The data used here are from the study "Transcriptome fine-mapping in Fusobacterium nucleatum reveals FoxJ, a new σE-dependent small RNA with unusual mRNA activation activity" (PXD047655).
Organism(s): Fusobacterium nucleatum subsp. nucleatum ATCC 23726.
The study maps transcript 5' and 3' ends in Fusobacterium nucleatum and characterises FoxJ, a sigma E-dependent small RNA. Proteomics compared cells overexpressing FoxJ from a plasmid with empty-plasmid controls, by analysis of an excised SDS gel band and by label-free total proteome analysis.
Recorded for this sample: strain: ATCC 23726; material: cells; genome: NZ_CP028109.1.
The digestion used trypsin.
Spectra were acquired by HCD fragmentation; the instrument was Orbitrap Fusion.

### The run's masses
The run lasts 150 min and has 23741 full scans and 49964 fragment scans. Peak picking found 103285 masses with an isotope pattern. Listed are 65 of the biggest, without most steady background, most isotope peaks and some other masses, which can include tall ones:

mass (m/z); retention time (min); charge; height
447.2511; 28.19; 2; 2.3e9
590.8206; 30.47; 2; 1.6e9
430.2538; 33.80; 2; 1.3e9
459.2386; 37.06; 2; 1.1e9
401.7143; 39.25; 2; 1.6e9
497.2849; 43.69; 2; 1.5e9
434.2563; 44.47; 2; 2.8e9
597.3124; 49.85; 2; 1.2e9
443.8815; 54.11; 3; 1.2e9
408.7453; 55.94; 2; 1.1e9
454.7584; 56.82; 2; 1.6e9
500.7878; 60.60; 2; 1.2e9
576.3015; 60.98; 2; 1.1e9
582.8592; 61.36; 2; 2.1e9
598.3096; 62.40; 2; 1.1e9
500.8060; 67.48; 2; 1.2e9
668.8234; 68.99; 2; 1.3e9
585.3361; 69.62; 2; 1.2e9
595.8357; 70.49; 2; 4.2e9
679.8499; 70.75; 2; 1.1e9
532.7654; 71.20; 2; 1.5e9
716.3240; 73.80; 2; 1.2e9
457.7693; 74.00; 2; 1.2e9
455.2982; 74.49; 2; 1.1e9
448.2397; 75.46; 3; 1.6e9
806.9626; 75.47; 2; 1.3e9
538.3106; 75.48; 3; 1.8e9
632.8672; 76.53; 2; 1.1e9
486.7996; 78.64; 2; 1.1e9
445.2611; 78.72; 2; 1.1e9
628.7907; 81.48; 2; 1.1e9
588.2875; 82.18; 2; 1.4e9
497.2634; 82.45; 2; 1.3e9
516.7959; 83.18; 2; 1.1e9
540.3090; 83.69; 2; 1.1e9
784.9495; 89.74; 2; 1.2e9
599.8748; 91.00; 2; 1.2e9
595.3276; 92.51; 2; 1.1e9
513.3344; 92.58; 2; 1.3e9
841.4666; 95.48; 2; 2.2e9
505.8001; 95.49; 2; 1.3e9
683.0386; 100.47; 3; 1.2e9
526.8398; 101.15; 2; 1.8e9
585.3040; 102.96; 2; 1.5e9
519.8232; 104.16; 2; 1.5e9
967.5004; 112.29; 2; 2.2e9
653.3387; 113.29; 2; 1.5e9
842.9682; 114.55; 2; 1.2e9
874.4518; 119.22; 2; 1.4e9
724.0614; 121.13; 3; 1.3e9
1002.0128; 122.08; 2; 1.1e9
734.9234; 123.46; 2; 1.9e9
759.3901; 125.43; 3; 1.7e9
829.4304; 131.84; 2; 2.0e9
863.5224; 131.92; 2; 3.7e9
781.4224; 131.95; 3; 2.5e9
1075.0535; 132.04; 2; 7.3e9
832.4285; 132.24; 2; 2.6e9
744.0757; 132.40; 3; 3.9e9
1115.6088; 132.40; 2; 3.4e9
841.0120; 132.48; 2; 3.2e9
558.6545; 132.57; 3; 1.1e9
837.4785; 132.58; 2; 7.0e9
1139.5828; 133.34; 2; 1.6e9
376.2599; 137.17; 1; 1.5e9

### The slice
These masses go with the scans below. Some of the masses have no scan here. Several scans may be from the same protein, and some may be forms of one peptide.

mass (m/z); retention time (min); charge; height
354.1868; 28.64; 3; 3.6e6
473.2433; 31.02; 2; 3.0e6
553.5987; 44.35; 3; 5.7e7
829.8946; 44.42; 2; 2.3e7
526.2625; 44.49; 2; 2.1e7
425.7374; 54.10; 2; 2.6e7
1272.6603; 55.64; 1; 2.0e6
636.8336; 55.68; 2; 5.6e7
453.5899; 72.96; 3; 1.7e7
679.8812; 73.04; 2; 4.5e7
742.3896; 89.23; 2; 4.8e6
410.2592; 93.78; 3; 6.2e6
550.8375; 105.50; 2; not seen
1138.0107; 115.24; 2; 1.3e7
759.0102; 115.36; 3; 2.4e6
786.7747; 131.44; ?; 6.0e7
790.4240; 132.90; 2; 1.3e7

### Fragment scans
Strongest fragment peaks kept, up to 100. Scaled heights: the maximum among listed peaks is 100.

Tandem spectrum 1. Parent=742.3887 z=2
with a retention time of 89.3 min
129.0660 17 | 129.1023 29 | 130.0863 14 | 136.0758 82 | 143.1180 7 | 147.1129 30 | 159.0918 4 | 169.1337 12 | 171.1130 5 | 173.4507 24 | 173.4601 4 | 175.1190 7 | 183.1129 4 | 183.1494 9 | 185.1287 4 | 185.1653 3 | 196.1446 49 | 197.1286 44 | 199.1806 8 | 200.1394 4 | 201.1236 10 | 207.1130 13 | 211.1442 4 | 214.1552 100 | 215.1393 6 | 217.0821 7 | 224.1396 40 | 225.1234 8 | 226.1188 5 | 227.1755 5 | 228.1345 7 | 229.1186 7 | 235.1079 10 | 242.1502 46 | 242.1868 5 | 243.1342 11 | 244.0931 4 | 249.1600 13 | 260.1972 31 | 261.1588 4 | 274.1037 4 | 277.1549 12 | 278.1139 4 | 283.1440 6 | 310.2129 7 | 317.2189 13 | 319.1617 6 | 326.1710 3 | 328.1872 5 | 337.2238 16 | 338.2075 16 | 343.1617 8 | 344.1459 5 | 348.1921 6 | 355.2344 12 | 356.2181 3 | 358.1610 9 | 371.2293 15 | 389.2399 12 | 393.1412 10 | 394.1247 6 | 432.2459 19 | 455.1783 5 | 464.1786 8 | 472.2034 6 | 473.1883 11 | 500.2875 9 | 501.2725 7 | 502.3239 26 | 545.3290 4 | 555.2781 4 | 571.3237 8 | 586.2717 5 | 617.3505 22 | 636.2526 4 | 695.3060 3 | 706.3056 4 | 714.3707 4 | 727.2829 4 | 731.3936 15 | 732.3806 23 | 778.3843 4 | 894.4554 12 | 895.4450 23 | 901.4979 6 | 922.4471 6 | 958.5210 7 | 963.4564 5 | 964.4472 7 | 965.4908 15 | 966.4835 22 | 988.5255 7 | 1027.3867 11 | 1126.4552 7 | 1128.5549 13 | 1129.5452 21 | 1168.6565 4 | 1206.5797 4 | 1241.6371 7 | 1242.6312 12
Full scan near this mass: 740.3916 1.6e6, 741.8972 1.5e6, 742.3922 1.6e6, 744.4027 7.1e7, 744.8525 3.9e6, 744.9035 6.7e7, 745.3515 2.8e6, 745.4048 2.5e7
Best candidate: QIIYAYN[Deamidated]DLELK (confidence 0.80) or QIIYAYNDLELK at M+1 (confidence 0.15)
The 1 Da shift has two readings: isotope or deamidation.
Annotated peaks, taking the likeliest candidate: 147.1129 = y1; 260.1972 = y2; 389.2399 = y3; 502.3239 = y4; 617.3505 = y5; 732.3806 = y6; 895.4450 = y7; 966.4835 = y8; 1129.5452 = y9; 1242.6312 = y10; 242.1502 = b2; 355.2344 = b3; 129.1023 = y1-H2O; 130.0863 = y1-NH3; 242.1868 = y2-H2O; 371.2293 = y3-H2O; 714.3707 = y6-H2O; 224.1396 = b2-H2O; 225.1234 = b2-NH3; 337.2238 = b3-H2O; 338.2075 = b3-NH3; 500.2875 = b4-H2O; 501.2725 = b4-NH3; 571.3237 = b5-H2O; 964.4472 = b8-H2O; 1206.5797 = b10-H2O; 214.1552 = a2; 199.1806 = internal-II-CO; 201.1236 = internal-DL-CO; 207.1130 = internal-YA-CO; 215.1393 = internal-LE-CO; 227.1755 = internal-II; 229.1186 = internal-DL; 235.1079 = internal-YA; 243.1342 = internal-LE; 249.1600 = internal-IY-CO; 277.1549 = internal-IY; 344.1459 = internal-N[Deamidated]DL; 348.1921 = internal-IYA; 356.2181 = internal-LEL; 358.1610 = internal-DLE; 394.1247 = internal-YN[Deamidated]D; 473.1883 = internal-N[Deamidated]DLE; 136.0758 = immonium Y

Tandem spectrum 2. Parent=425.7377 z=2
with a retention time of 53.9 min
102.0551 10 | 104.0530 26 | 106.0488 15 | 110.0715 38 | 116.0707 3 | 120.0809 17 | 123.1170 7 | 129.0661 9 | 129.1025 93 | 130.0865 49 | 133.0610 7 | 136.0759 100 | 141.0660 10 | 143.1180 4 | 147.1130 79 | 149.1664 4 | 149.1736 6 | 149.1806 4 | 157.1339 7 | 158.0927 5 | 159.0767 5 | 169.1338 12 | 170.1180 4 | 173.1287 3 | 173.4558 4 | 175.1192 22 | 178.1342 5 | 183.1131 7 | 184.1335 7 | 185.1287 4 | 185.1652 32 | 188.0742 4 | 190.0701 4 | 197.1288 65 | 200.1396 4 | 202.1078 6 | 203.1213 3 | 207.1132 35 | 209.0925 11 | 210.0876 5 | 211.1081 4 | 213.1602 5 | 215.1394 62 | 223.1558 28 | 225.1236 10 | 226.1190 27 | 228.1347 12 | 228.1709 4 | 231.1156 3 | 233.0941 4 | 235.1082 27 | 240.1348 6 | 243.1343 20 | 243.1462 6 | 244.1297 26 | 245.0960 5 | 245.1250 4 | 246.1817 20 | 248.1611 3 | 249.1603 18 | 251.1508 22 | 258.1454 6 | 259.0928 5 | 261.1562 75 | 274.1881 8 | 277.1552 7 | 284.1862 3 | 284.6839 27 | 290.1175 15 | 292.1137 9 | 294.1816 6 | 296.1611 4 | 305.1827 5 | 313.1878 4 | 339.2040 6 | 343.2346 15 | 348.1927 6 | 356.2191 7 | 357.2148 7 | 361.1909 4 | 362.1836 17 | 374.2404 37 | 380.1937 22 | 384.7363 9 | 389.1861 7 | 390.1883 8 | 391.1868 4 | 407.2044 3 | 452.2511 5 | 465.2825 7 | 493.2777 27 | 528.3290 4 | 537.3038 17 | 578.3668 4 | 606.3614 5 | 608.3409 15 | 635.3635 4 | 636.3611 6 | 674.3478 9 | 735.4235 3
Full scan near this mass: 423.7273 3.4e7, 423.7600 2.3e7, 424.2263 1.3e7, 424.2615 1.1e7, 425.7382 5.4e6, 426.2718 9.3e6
Best candidate: ELAYLNK (confidence 0.85)
Annotated peaks: 147.1130 = y1; 261.1562 = y2; 374.2404 = y3; 537.3038 = y4; 608.3409 = y5; 243.1343 = b2; 129.1025 = y1-H2O; 130.0865 = y1-NH3; 243.1462 = y2-H2O; 244.1297 = y2-NH3; 357.2148 = y3-NH3; 225.1236 = b2-H2O; 296.1611 = b3-H2O; 102.0551 = a1; 215.1394 = a2; 348.1927 = internal-LAY; 136.0759 = immonium Y

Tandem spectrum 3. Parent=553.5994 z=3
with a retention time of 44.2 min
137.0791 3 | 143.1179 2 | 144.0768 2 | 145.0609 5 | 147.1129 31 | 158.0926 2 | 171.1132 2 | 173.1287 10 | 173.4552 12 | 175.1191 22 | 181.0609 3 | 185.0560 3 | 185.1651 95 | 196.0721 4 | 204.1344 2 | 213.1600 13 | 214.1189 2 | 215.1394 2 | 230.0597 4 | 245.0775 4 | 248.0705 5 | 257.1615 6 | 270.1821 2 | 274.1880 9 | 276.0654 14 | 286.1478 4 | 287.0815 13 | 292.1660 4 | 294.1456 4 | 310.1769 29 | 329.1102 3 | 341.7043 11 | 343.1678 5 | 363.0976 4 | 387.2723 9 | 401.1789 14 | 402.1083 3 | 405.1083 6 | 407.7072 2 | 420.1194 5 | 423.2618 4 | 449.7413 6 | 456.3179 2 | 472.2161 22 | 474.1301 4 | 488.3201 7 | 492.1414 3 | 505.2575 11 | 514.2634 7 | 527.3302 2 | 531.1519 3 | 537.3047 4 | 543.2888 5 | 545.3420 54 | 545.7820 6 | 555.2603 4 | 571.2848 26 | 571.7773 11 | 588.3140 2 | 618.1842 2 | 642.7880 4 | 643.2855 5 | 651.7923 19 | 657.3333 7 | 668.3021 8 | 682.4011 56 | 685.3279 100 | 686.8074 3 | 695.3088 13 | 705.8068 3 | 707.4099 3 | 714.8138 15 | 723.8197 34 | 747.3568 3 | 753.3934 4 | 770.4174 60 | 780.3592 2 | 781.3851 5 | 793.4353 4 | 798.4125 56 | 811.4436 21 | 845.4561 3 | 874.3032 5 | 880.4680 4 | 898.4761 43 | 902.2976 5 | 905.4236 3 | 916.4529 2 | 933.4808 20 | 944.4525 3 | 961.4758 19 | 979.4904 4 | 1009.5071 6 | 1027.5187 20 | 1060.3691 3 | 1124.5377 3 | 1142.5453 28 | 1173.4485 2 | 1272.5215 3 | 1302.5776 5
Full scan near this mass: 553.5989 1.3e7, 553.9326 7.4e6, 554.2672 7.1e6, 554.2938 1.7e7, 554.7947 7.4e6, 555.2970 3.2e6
Best candidate: VIGSC[Carbamidomethyl]DESEHGTIVR (confidence 0.99)
Annotated peaks: 175.1191 = y1; 274.1880 = y2; 387.2723 = y3; 488.3201 = y4; 545.3420 = y5; 682.4011 = y6; 341.7043 = y6²⁺; 811.4436 = y7; 898.4761 = y8; 449.7413 = y8²⁺; 1027.5187 = y9; 514.2634 = y9²⁺; 1142.5453 = y10; 571.7773 = y10²⁺; 1302.5776 = y11; 651.7923 = y11²⁺; 695.3088 = y12²⁺; 723.8197 = y13²⁺; 780.3592 = y14²⁺; 213.1600 = b2; 270.1821 = b3; 1272.5215 = b12; 158.0926 = y1-NH3; 257.1615 = y2-NH3; 527.3302 = y5-H2O; 793.4353 = y7-H2O; 880.4680 = y8-H2O; 1009.5071 = y9-H2O; 505.2575 = y9-H2O²⁺; 1124.5377 = y10-H2O; 642.7880 = y11-H2O²⁺; 643.2855 = y11-NH3²⁺; 714.8138 = y13-H2O²⁺; 185.1651 = a2; 143.1179 = internal-IG-CO; 145.0609 = internal-GS; 171.1132 = internal-IG; 215.1394 = internal-TI; 230.0597 = internal-SC[Carbamidomethyl]-H2O; 245.0775 = internal-DE; 248.0705 = internal-SC[Carbamidomethyl]; 276.0654 = internal-C[Carbamidomethyl]D; 363.0976 = internal-SC[Carbamidomethyl]D; 405.1083 = internal-C[Carbamidomethyl]DE; 420.1194 = internal-GSC[Carbamidomethyl]D; 492.1414 = internal-SC[Carbamidomethyl]DE
Likely co-fragmented peptide: REDAVNLYK, 2+, precursor 554.29. Ions: 147.1129 = y1; 310.1769 = y2; 401.1789 = b3; 423.2618 = y3; 472.2161 = b4; 537.3047 = y4; 571.2848 = b5; 685.3279 = b6; 707.4099 = y6; 798.4125 = b7; 961.4758 = b8

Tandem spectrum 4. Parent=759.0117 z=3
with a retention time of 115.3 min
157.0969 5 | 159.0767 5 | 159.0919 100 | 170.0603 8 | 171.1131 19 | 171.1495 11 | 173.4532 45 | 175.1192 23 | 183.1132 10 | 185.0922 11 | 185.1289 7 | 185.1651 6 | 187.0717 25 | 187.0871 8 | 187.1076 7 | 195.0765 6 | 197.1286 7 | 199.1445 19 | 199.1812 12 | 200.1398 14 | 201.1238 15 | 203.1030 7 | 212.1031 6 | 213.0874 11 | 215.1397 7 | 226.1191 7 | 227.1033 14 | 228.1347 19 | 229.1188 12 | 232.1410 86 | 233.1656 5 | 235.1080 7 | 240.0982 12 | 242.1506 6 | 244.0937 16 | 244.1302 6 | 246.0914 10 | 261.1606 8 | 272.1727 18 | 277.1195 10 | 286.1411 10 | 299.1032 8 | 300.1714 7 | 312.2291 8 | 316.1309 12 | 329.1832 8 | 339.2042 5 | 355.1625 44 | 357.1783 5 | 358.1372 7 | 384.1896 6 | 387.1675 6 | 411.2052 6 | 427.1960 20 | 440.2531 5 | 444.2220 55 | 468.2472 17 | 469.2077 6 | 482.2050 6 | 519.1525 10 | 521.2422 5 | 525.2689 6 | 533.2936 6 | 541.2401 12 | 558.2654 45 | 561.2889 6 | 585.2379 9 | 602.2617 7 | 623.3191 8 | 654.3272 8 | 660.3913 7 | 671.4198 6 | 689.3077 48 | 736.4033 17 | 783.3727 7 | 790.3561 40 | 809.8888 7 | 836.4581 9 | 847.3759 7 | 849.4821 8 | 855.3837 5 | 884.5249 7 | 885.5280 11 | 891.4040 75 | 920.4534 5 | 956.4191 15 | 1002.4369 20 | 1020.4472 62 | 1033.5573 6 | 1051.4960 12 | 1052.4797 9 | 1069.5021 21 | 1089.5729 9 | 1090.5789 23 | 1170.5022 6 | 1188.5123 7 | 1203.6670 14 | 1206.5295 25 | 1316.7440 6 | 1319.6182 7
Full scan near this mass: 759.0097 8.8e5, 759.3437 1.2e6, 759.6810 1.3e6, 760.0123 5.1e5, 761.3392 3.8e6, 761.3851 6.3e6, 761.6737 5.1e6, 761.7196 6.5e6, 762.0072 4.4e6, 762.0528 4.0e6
Best candidate: GLGEMNPEQLWETTMNPDGR (confidence 0.99)
Annotated peaks: 175.1192 = y1; 232.1410 = y2; 444.2220 = y4; 558.2654 = y5; 689.3077 = y6; 790.3561 = y7; 891.4040 = y8; 1020.4472 = y9; 1206.5295 = y10; 1319.6182 = y11; 171.1131 = b2; 228.1347 = b3; 357.1783 = b4; 602.2617 = b6; 956.4191 = b9; 1069.5021 = b10; 427.1960 = y4-NH3; 541.2401 = y5-NH3; 387.1675 = y7-NH3²⁺; 1002.4369 = y9-H2O; 1188.5123 = y10-H2O; 585.2379 = b6-NH3; 1051.4960 = b10-H2O; 1052.4797 = b10-NH3; 200.1398 = a3; 329.1832 = a4; 159.0767 = internal-GE-CO; 185.0922 = internal-PD-CO; 187.0717 = internal-GE; 203.1030 = internal-TT; 212.1031 = internal-NP; 213.0874 = internal-PD; 227.1033 = internal-PE; 242.1506 = internal-QL; 246.0914 = internal-MN; 300.1714 = internal-LW; 316.1309 = internal-WE; 355.1625 = internal-PEQ; 468.2472 = internal-PEQL; 469.2077 = internal-NPEQ; 654.3272 = internal-PEQLW; 783.3727 = internal-PEQLWE; 159.0919 = immonium W

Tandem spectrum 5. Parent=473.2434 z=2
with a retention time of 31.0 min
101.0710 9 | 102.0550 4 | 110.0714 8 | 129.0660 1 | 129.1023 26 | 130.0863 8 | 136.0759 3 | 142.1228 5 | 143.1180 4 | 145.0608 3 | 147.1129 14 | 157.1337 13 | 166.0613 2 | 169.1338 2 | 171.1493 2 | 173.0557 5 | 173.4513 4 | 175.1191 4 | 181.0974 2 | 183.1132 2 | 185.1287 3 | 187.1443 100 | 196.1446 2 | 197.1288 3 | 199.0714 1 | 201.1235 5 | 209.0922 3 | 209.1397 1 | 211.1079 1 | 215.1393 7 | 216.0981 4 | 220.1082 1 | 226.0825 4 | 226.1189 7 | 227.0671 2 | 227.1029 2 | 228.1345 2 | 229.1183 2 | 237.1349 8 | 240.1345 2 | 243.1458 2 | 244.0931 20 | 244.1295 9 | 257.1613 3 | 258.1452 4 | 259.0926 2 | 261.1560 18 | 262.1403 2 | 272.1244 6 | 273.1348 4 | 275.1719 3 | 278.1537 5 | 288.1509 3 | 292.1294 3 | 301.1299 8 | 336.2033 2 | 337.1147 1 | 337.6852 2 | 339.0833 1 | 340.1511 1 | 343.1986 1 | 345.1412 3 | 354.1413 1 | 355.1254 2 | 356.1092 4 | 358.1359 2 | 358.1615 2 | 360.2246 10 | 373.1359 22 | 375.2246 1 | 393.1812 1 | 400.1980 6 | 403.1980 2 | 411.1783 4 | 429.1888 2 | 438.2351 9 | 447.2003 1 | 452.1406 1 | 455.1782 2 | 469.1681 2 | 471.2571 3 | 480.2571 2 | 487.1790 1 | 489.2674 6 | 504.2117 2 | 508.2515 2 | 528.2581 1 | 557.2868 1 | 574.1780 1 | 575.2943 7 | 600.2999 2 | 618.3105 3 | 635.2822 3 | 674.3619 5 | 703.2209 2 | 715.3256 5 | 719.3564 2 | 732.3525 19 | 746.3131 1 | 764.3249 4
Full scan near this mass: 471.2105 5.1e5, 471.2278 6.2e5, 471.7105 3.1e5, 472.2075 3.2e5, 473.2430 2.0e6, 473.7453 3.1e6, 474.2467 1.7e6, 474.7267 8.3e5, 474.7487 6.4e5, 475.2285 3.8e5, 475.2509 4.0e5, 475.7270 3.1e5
Best candidate: N[Deamidated]GVVHYQK (confidence 0.98)
Annotated peaks: 147.1129 = y1; 275.1719 = y2; 438.2351 = y3; 575.2943 = y4; 288.1509 = y4²⁺; 674.3619 = y5; 337.6852 = y5²⁺; 173.0557 = b2; 272.1244 = b3; 508.2515 = b5; 129.1023 = y1-H2O; 130.0863 = y1-NH3; 257.1613 = y2-H2O; 258.1452 = y2-NH3; 557.2868 = y4-H2O; 145.0608 = a2; 244.1295 = a3; 480.2571 = a5; 101.0710 = immonium Q; 110.0714 = immonium H; 136.0759 = immonium Y

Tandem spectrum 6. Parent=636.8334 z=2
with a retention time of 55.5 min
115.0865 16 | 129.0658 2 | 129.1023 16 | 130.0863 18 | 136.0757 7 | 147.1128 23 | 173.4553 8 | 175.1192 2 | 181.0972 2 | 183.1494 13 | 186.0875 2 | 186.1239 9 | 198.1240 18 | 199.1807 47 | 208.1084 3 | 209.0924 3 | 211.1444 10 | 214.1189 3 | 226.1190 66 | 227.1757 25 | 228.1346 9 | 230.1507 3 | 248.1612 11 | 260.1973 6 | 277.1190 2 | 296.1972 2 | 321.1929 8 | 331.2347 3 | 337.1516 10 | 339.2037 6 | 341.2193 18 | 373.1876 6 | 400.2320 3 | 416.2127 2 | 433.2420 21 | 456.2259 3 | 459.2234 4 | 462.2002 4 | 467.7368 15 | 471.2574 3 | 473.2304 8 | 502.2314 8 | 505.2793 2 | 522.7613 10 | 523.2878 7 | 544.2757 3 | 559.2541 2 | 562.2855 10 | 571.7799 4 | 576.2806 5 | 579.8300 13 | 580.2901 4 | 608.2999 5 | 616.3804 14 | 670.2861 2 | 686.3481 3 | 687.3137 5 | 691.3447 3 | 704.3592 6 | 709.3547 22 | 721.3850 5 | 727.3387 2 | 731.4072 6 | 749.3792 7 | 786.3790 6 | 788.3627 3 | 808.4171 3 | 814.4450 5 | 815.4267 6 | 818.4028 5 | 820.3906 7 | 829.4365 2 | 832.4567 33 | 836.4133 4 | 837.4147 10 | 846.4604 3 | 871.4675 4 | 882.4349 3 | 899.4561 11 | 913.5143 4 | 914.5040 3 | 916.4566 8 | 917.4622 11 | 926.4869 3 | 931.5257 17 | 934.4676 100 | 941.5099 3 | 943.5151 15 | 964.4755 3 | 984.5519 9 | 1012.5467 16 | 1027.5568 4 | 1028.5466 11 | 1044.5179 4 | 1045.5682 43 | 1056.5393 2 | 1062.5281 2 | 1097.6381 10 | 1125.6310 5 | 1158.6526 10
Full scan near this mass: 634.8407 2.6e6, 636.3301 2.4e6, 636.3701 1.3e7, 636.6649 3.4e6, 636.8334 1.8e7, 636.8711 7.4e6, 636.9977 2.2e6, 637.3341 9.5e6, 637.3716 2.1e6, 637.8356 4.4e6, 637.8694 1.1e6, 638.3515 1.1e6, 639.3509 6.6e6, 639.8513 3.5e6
Best candidate: IPQPQFEGQTK (confidence 0.99)
Annotated peaks: 147.1128 = y1; 248.1612 = y2; 433.2420 = y4; 562.2855 = y5; 709.3547 = y6; 837.4147 = y7; 934.4676 = y8; 467.7368 = y8²⁺; 1062.5281 = y9; 580.2901 = y10²⁺; 211.1444 = b2; 339.2037 = b3; 129.1023 = y1-H2O; 130.0863 = y1-NH3; 230.1507 = y2-H2O; 416.2127 = y4-NH3; 544.2757 = y5-H2O; 691.3447 = y6-H2O; 820.3906 = y7-NH3; 916.4566 = y8-H2O; 459.2234 = y8-NH3²⁺; 1044.5179 = y9-H2O; 522.7613 = y9-H2O²⁺; 571.7799 = y10-NH3²⁺; 321.1929 = b3-H2O; 183.1494 = a2; 373.1876 = internal-PQF; 462.2002 = internal-QFEG; 502.2314 = internal-PQFE; 559.2541 = internal-PQFEG; 687.3137 = internal-PQFEGQ; 727.3387 = internal-PQPQFE

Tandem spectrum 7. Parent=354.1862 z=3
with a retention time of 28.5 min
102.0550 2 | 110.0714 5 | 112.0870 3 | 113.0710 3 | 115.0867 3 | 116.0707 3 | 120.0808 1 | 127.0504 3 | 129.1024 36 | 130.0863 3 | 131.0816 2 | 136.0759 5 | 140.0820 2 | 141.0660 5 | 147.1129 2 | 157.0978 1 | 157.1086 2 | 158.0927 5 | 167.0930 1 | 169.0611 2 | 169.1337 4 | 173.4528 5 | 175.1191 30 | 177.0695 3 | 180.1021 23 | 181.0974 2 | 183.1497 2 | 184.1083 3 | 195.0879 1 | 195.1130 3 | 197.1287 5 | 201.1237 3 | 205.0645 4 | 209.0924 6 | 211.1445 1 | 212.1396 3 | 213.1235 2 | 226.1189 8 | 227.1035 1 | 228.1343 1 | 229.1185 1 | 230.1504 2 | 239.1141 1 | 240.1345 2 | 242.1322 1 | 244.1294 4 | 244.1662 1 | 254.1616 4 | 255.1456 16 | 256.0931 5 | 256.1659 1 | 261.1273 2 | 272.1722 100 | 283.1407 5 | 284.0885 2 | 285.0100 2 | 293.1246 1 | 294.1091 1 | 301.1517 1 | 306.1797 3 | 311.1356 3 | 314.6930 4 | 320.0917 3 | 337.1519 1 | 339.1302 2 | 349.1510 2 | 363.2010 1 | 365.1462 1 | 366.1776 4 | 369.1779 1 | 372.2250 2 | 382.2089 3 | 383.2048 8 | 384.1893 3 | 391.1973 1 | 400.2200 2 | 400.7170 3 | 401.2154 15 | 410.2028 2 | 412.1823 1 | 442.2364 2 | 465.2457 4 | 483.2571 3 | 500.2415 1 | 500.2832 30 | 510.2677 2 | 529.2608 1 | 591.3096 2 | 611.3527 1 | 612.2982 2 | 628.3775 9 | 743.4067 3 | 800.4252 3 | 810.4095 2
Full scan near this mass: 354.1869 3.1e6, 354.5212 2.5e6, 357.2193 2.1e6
Best candidate: LM[Oxidation]GDKVEPR (confidence 0.99)
Annotated peaks: 175.1191 = y1; 272.1722 = y2; 401.2154 = y3; 500.2832 = y4; 628.3775 = y5; 314.6930 = y5²⁺; 743.4067 = y6; 800.4252 = y7; 400.7170 = y7²⁺; 261.1273 = b2; 157.1086 = y1-H2O; 158.0927 = y1-NH3; 254.1616 = y2-H2O; 255.1456 = y2-NH3; 383.2048 = y3-H2O; 384.1893 = y3-NH3; 483.2571 = y4-NH3; 242.1322 = y4-NH3²⁺; 611.3527 = y5-NH3; 306.1797 = y5-NH3²⁺; 363.2010 = y6-H2O²⁺; 197.1287 = b2-CH4SO; 369.1779 = b4-CH4SO; 177.0695 = internal-M[Oxidation]G-CO; 201.1237 = internal-VE-CO; 205.0645 = internal-M[Oxidation]G; 209.0924 = internal-EP-H2O; 227.1035 = internal-EP; 229.1185 = internal-VE; 244.1294 = internal-DK; 301.1517 = internal-GDK; 320.0917 = internal-M[Oxidation]GD; 400.2200 = internal-GDKV; 102.0550 = immonium E; 112.0870 = immonium R-NH3

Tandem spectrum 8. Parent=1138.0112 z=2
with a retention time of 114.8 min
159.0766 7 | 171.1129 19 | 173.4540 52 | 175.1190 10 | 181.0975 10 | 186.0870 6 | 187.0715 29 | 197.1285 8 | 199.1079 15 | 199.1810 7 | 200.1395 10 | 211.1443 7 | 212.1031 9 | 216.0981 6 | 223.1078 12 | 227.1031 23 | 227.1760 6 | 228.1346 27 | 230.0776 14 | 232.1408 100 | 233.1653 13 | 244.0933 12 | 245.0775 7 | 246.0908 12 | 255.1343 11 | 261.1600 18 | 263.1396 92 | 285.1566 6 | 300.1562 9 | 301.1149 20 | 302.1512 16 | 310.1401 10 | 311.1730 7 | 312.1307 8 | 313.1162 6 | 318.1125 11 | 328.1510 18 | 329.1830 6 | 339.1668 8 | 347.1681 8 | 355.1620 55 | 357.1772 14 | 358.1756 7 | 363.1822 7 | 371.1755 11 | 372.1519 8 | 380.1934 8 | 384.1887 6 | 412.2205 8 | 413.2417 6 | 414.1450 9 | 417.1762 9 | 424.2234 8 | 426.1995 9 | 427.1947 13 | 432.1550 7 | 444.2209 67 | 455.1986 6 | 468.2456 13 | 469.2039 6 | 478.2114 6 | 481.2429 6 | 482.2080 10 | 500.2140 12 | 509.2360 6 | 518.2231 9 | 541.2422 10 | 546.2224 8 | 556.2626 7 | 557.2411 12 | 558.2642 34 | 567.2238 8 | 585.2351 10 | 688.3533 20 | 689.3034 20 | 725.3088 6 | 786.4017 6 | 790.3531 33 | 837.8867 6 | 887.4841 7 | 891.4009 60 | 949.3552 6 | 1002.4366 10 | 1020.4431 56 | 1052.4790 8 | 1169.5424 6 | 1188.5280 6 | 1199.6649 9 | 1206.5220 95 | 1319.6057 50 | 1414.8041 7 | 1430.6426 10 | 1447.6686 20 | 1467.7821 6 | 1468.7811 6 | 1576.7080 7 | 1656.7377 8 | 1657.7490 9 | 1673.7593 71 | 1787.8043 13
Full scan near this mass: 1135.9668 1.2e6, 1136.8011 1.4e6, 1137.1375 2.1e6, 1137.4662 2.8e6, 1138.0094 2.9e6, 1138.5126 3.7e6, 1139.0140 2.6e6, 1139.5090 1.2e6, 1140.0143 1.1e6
The same neutral mass as scan 4, in a different charge state and at about the same time. The peaks in common include that scan's y4, y5, y6, y7, y8, y9, y10 and y11.
Best candidate: GLGEMNPEQLWETTMNPDGR (confidence 0.99)
Annotated peaks: 175.1190 = y1; 232.1408 = y2; 347.1681 = y3; 444.2209 = y4; 558.2642 = y5; 689.3034 = y6; 790.3531 = y7; 891.4009 = y8; 1020.4431 = y9; 1206.5220 = y10; 1319.6057 = y11; 1447.6686 = y12; 1576.7080 = y13; 1673.7593 = y14; 1787.8043 = y15; 171.1129 = b2; 228.1346 = b3; 357.1772 = b4; 427.1947 = y4-NH3; 541.2422 = y5-NH3; 1002.4366 = y9-H2O; 1430.6426 = y12-NH3; 1656.7377 = y14-NH3; 339.1668 = b4-H2O; 585.2351 = b6-NH3; 1052.4790 = b10-NH3; 200.1395 = a3; 329.1830 = a4; 159.0766 = internal-GE-CO; 187.0715 = internal-GE; 199.1079 = internal-PE-CO; 212.1031 = internal-NP; 227.1031 = internal-PE; 246.0908 = internal-MN; 300.1562 = internal-LGE; 318.1125 = internal-GEM; 355.1620 = internal-PEQ; 417.1762 = internal-WET; 432.1550 = internal-GEMN; 468.2456 = internal-PEQL; 469.2039 = internal-NPEQ; 518.2231 = internal-WETT; 1657.7490 = y14-NH3 13C

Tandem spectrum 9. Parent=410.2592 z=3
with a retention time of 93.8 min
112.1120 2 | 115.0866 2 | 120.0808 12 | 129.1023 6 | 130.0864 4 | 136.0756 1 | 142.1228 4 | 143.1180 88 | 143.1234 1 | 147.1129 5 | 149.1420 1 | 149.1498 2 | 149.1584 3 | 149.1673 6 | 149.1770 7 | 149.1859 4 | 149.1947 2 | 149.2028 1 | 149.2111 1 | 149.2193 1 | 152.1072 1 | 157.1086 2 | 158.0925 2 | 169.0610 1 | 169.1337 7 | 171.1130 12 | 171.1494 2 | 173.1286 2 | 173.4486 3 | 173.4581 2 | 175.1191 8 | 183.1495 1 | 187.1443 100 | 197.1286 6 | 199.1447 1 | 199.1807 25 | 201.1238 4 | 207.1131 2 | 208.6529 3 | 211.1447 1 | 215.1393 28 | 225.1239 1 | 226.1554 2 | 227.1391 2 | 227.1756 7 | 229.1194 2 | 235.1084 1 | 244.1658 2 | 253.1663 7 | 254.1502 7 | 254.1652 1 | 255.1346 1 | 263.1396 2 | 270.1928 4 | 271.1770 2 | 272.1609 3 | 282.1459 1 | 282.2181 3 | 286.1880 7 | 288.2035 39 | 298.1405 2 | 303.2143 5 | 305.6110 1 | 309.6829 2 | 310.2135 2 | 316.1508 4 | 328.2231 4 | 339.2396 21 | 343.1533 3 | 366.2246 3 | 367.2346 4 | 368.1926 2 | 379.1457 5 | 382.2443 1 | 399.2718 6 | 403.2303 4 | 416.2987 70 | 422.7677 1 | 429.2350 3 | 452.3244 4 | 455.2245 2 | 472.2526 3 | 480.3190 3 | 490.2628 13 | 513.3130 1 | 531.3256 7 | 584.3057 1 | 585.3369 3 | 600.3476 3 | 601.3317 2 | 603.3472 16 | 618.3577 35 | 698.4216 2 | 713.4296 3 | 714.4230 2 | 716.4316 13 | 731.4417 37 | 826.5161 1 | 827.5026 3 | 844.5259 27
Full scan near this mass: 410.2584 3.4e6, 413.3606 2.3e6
Best candidate: GLTIILSDLRK (confidence 0.99)
Annotated peaks: 147.1129 = y1; 303.2143 = y2; 416.2987 = y3; 208.6529 = y3²⁺; 531.3256 = y4; 618.3577 = y5; 309.6829 = y5²⁺; 731.4417 = y6; 366.2246 = y6²⁺; 844.5259 = y7; 422.7677 = y7²⁺; 171.1130 = b2; 272.1609 = b3; 129.1023 = y1-H2O; 130.0864 = y1-NH3; 286.1880 = y2-NH3; 399.2718 = y3-NH3; 513.3130 = y4-H2O; 600.3476 = y5-H2O; 601.3317 = y5-NH3; 713.4296 = y6-H2O; 826.5161 = y7-H2O; 827.5026 = y7-NH3; 254.1502 = b3-H2O; 367.2346 = b4-H2O; 480.3190 = b5-H2O; 143.1180 = a2; 244.1658 = a3; 173.1286 = internal-LS-CO; 187.1443 = internal-LT-CO; 197.1286 = internal-LT-H2O; 199.1807 = internal-II-CO; 201.1238 = internal-LS; 215.1393 = internal-LT; 227.1756 = internal-II; 229.1194 = internal-DL; 270.1928 = internal-LR; 298.1405 = internal-LSD-H2O; 310.2135 = internal-LTI-H2O; 316.1508 = internal-LSD; 328.2231 = internal-LTI; 429.2350 = internal-ILSD; 472.2526 = internal-SDLR

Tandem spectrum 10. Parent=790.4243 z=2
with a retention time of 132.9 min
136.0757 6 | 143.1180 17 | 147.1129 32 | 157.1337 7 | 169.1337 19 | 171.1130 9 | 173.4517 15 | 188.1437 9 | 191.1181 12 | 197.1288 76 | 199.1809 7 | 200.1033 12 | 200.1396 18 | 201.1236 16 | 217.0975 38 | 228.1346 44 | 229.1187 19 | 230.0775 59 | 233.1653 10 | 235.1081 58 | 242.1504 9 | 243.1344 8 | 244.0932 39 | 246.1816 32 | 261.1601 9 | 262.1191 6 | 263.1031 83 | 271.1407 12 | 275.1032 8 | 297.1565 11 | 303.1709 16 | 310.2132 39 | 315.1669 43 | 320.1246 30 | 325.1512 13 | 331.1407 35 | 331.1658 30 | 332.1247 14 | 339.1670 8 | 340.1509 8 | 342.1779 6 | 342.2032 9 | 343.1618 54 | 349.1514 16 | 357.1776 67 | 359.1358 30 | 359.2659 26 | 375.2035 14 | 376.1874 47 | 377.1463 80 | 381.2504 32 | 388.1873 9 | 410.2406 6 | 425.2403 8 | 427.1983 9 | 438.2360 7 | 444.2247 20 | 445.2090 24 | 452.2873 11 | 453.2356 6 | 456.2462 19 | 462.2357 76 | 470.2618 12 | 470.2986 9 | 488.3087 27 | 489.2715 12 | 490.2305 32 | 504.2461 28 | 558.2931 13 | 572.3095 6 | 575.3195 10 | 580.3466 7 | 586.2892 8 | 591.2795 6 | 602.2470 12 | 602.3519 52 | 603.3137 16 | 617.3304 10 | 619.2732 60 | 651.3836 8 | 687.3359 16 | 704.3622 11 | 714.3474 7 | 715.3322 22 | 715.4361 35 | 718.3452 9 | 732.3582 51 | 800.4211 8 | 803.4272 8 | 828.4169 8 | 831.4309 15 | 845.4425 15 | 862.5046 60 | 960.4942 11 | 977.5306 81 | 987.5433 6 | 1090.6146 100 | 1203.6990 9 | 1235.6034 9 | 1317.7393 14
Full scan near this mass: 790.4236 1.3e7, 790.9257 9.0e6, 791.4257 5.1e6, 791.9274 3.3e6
Best candidate: FDGGILDFLNEIVK (confidence 0.99)
Annotated peaks: 147.1129 = y1; 246.1816 = y2; 359.2659 = y3; 488.3087 = y4; 602.3519 = y5; 715.4361 = y6; 862.5046 = y7; 977.5306 = y8; 489.2715 = y8²⁺; 1090.6146 = y9; 1203.6990 = y10; 1317.7393 = y12; 263.1031 = b2; 320.1246 = b3; 377.1463 = b4; 490.2305 = b5; 603.3137 = b6; 718.3452 = b7; 470.2986 = y4-H2O; 359.1358 = b4-H2O; 235.1081 = a2; 349.1514 = a4; 462.2357 = a5; 575.3195 = a6; 228.1346 = internal-GGI; 230.0775 = internal-DGG; 339.1670 = internal-LNE-H2O; 342.2032 = internal-ILD; 343.1618 = internal-DGGI; 357.1776 = internal-LNE; 375.2035 = internal-FLN; 376.1874 = internal-LDF; 456.2462 = internal-NEIV; 470.2618 = internal-LNEI; 504.2461 = internal-FLNE

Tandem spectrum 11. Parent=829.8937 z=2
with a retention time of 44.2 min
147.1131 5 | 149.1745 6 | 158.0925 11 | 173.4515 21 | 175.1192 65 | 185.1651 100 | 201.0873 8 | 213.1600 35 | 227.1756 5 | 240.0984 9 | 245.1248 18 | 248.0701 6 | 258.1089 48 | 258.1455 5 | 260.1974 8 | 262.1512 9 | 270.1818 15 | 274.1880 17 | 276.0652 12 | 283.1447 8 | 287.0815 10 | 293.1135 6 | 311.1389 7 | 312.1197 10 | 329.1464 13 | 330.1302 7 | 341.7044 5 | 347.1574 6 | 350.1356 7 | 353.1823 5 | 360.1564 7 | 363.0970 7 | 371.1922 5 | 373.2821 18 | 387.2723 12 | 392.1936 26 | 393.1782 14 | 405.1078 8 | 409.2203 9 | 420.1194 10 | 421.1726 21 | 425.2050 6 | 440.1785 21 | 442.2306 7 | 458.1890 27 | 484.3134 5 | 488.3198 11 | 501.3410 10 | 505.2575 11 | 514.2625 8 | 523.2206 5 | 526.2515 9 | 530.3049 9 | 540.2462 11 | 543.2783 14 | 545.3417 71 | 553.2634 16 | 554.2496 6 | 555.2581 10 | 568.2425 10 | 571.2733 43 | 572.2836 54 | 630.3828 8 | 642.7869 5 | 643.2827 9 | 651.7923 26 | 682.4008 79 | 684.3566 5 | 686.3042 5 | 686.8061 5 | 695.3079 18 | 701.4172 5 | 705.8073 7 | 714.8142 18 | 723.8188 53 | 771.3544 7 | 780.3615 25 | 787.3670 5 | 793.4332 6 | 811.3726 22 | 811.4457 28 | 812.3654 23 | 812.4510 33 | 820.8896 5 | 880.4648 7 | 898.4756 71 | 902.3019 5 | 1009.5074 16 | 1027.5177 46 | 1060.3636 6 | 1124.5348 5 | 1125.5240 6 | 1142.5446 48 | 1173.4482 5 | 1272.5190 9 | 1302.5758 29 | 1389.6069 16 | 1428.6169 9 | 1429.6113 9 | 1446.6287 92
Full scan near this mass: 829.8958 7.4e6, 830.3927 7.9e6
Same neutral mass as scan 3, at another charge and at about the same time. The peaks in common include that scan's y9, y9²⁺, y10, y11, y11²⁺, y12²⁺, y13²⁺ and y14²⁺.
Best candidate: VIGSC[Carbamidomethyl]DESEHGTIVR (confidence 0.99)
Annotated peaks: 175.1192 = y1; 274.1880 = y2; 387.2723 = y3; 488.3198 = y4; 545.3417 = y5; 682.4008 = y6; 811.4457 = y7; 898.4756 = y8; 1027.5177 = y9; 514.2625 = y9²⁺; 1142.5446 = y10; 1302.5758 = y11; 651.7923 = y11²⁺; 1389.6069 = y12; 695.3079 = y12²⁺; 1446.6287 = y13; 723.8188 = y13²⁺; 780.3615 = y14²⁺; 213.1600 = b2; 270.1818 = b3; 1272.5190 = b12; 158.0925 = y1-NH3; 793.4332 = y7-H2O; 880.4648 = y8-H2O; 1009.5074 = y9-H2O; 505.2575 = y9-H2O²⁺; 1124.5348 = y10-H2O; 1125.5240 = y10-NH3; 642.7869 = y11-H2O²⁺; 643.2827 = y11-NH3²⁺; 686.3042 = y12-H2O²⁺; 1428.6169 = y13-H2O; 1429.6113 = y13-NH3; 714.8142 = y13-H2O²⁺; 771.3544 = y14-H2O²⁺; 185.1651 = a2; 820.8896 = parent-H2O²⁺; 248.0701 = internal-SC[Carbamidomethyl]; 258.1455 = internal-IGS; 276.0652 = internal-C[Carbamidomethyl]D; 363.0970 = internal-SC[Carbamidomethyl]D; 405.1078 = internal-C[Carbamidomethyl]DE; 409.2203 = internal-HGTI; 420.1194 = internal-GSC[Carbamidomethyl]D; 686.8061 = y12-H2O²⁺ 13C

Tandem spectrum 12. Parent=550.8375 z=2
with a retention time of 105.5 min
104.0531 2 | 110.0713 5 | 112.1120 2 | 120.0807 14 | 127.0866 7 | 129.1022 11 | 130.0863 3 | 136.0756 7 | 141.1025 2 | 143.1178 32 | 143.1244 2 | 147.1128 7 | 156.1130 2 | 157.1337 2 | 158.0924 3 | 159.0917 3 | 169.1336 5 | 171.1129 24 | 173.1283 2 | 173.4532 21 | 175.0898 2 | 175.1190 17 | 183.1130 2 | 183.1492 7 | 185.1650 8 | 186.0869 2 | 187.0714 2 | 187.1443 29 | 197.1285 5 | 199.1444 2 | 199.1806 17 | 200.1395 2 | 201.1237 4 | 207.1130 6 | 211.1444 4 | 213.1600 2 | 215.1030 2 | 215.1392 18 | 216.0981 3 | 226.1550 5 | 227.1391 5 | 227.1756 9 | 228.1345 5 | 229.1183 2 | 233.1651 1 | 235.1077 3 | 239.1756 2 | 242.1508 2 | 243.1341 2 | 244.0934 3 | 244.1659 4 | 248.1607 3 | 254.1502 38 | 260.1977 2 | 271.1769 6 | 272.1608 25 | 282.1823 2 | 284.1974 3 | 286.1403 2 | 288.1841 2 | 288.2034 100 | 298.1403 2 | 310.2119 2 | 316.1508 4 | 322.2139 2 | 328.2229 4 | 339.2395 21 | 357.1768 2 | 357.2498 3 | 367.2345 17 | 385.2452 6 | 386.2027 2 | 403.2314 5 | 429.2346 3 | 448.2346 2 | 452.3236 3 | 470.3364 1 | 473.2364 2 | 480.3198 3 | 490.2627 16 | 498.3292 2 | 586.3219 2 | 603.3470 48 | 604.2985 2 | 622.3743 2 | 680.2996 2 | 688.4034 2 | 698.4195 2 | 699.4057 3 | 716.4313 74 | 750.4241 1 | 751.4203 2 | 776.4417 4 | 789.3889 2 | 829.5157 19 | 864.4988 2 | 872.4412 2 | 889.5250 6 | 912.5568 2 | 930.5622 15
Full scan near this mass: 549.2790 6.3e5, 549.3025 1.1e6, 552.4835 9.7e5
Against scan 9, this peptide measures about 128.10 Da lighter. Recurring here: scan 9's b2 and b3. Moved by the same mass: scan 9's y2 to 175.1190 (y1 here), y3 to 288.2034 (y2 here), y4 to 403.2314 (y3 here), y5 to 490.2627 (y4 here), y6 to 603.3470 (y5 here).
Best candidate: GLTIILSDLR (confidence 0.99)
Annotated peaks: 175.1190 = y1; 288.2034 = y2; 403.2314 = y3; 490.2627 = y4; 603.3470 = y5; 716.4313 = y6; 829.5157 = y7; 930.5622 = y8; 171.1129 = b2; 272.1608 = b3; 385.2452 = b4; 498.3292 = b5; 158.0924 = y1-NH3; 271.1769 = y2-NH3; 386.2027 = y3-NH3; 473.2364 = y4-NH3; 586.3219 = y5-NH3; 698.4195 = y6-H2O; 699.4057 = y6-NH3; 912.5568 = y8-H2O; 254.1502 = b3-H2O; 367.2345 = b4-H2O; 480.3198 = b5-H2O; 143.1178 = a2; 244.1659 = a3; 357.2498 = a4; 470.3364 = a5; 173.1283 = internal-LS-CO; 183.1130 = internal-LS-H2O; 187.1443 = internal-LT-CO; 197.1285 = internal-LT-H2O; 199.1806 = internal-II-CO; 201.1237 = internal-LS; 215.1392 = internal-LT; 227.1756 = internal-II; 229.1183 = internal-DL; 298.1403 = internal-LSD-H2O; 310.2119 = internal-LTI-H2O; 316.1508 = internal-LSD; 328.2229 = internal-LTI; 429.2346 = internal-ILSD

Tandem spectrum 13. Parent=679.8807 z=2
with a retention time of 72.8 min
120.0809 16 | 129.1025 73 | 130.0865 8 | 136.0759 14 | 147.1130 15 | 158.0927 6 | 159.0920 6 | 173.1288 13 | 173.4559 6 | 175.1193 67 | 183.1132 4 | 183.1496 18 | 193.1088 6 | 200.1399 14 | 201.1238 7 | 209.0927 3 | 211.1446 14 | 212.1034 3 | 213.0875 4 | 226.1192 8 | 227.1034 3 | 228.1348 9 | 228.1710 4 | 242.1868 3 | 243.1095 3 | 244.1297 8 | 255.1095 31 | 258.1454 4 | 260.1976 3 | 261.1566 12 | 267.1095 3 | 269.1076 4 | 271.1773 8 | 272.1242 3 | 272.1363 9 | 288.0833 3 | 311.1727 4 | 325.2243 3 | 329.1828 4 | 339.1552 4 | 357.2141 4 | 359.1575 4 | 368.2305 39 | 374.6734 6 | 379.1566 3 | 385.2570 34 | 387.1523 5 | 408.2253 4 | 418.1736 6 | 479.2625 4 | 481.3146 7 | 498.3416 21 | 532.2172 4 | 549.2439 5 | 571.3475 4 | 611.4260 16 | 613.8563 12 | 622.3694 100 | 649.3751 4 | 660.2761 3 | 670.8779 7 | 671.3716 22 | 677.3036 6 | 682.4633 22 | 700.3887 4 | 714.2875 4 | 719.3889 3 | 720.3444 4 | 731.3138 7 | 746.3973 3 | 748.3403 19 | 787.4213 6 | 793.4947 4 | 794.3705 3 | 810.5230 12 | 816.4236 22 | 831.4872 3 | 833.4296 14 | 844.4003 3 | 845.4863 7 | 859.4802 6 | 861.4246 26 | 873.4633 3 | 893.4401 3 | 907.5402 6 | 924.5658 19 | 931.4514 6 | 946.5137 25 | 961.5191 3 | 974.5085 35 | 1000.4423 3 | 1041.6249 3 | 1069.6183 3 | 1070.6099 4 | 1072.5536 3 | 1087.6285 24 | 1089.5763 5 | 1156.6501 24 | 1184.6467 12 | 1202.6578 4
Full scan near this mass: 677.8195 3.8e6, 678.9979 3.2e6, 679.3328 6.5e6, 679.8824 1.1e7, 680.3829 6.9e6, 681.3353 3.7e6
Best candidate: DRYNQAILPLR (confidence 0.99)
Annotated peaks: 175.1193 = y1; 385.2570 = y3; 498.3416 = y4; 611.4260 = y5; 682.4633 = y6; 810.5230 = y7; 924.5658 = y8; 1087.6285 = y9; 622.3694 = y10²⁺; 272.1363 = b2; 549.2439 = b4; 677.3036 = b5; 339.1552 = b5²⁺; 748.3403 = b6; 374.6734 = b6²⁺; 861.4246 = b7; 974.5085 = b8; 1184.6467 = b10; 158.0927 = y1-NH3; 271.1773 = y2-NH3; 368.2305 = y3-NH3; 481.3146 = y4-NH3; 793.4947 = y7-NH3; 907.5402 = y8-NH3; 1070.6099 = y9-NH3; 613.8563 = y10-NH3²⁺; 255.1095 = b2-NH3; 418.1736 = b3-NH3; 532.2172 = b4-NH3; 660.2761 = b5-NH3; 731.3138 = b6-NH3; 844.4003 = b7-NH3; 720.3444 = a6; 833.4296 = a7; 946.5137 = a8; 1156.6501 = a10; 670.8779 = parent-H2O²⁺; 671.3716 = parent-NH3²⁺; 183.1496 = internal-LP-CO; 211.1446 = internal-LP; 243.1095 = internal-NQ; 136.0759 = immonium Y

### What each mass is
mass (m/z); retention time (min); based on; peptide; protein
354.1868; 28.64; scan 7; LM[Oxidation]GDKVEPR; gyrB
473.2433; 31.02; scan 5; N[Deamidated]GVVHYQK; gyrB
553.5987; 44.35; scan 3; VIGSC[Carbamidomethyl]DESEHGTIVR; gyrB
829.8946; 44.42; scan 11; VIGSC[Carbamidomethyl]DESEHGTIVR; gyrB
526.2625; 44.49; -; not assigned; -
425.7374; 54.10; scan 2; ELAYLNK; gyrB
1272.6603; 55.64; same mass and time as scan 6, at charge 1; IPQPQFEGQTK; gyrB
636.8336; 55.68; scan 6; IPQPQFEGQTK; gyrB
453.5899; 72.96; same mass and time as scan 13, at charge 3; DRYNQAILPLR; gyrB
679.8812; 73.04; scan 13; DRYNQAILPLR; gyrB
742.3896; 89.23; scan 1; QIIYAYN[Deamidated]DLELK (uncertain); gyrB
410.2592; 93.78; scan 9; GLTIILSDLRK; gyrB
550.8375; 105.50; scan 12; GLTIILSDLR; gyrB
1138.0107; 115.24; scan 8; GLGEMNPEQLWETTMNPDGR; gyrB
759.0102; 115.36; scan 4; GLGEMNPEQLWETTMNPDGR; gyrB
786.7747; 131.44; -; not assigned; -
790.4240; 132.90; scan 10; FDGGILDFLNEIVK; gyrB

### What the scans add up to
- Scans 1, 2, 3, 4, 5, 6, 7, 8, 9, 10, 11, 12 and 13: 11 peptides of DNA gyrase subunit B (gyrB, D5RE78). These scans cover residues 138-145, 157-171, 195-212, 222-235, 331-341, 441-451, 545-556, 576-595 and 615-623 of its 639 residues.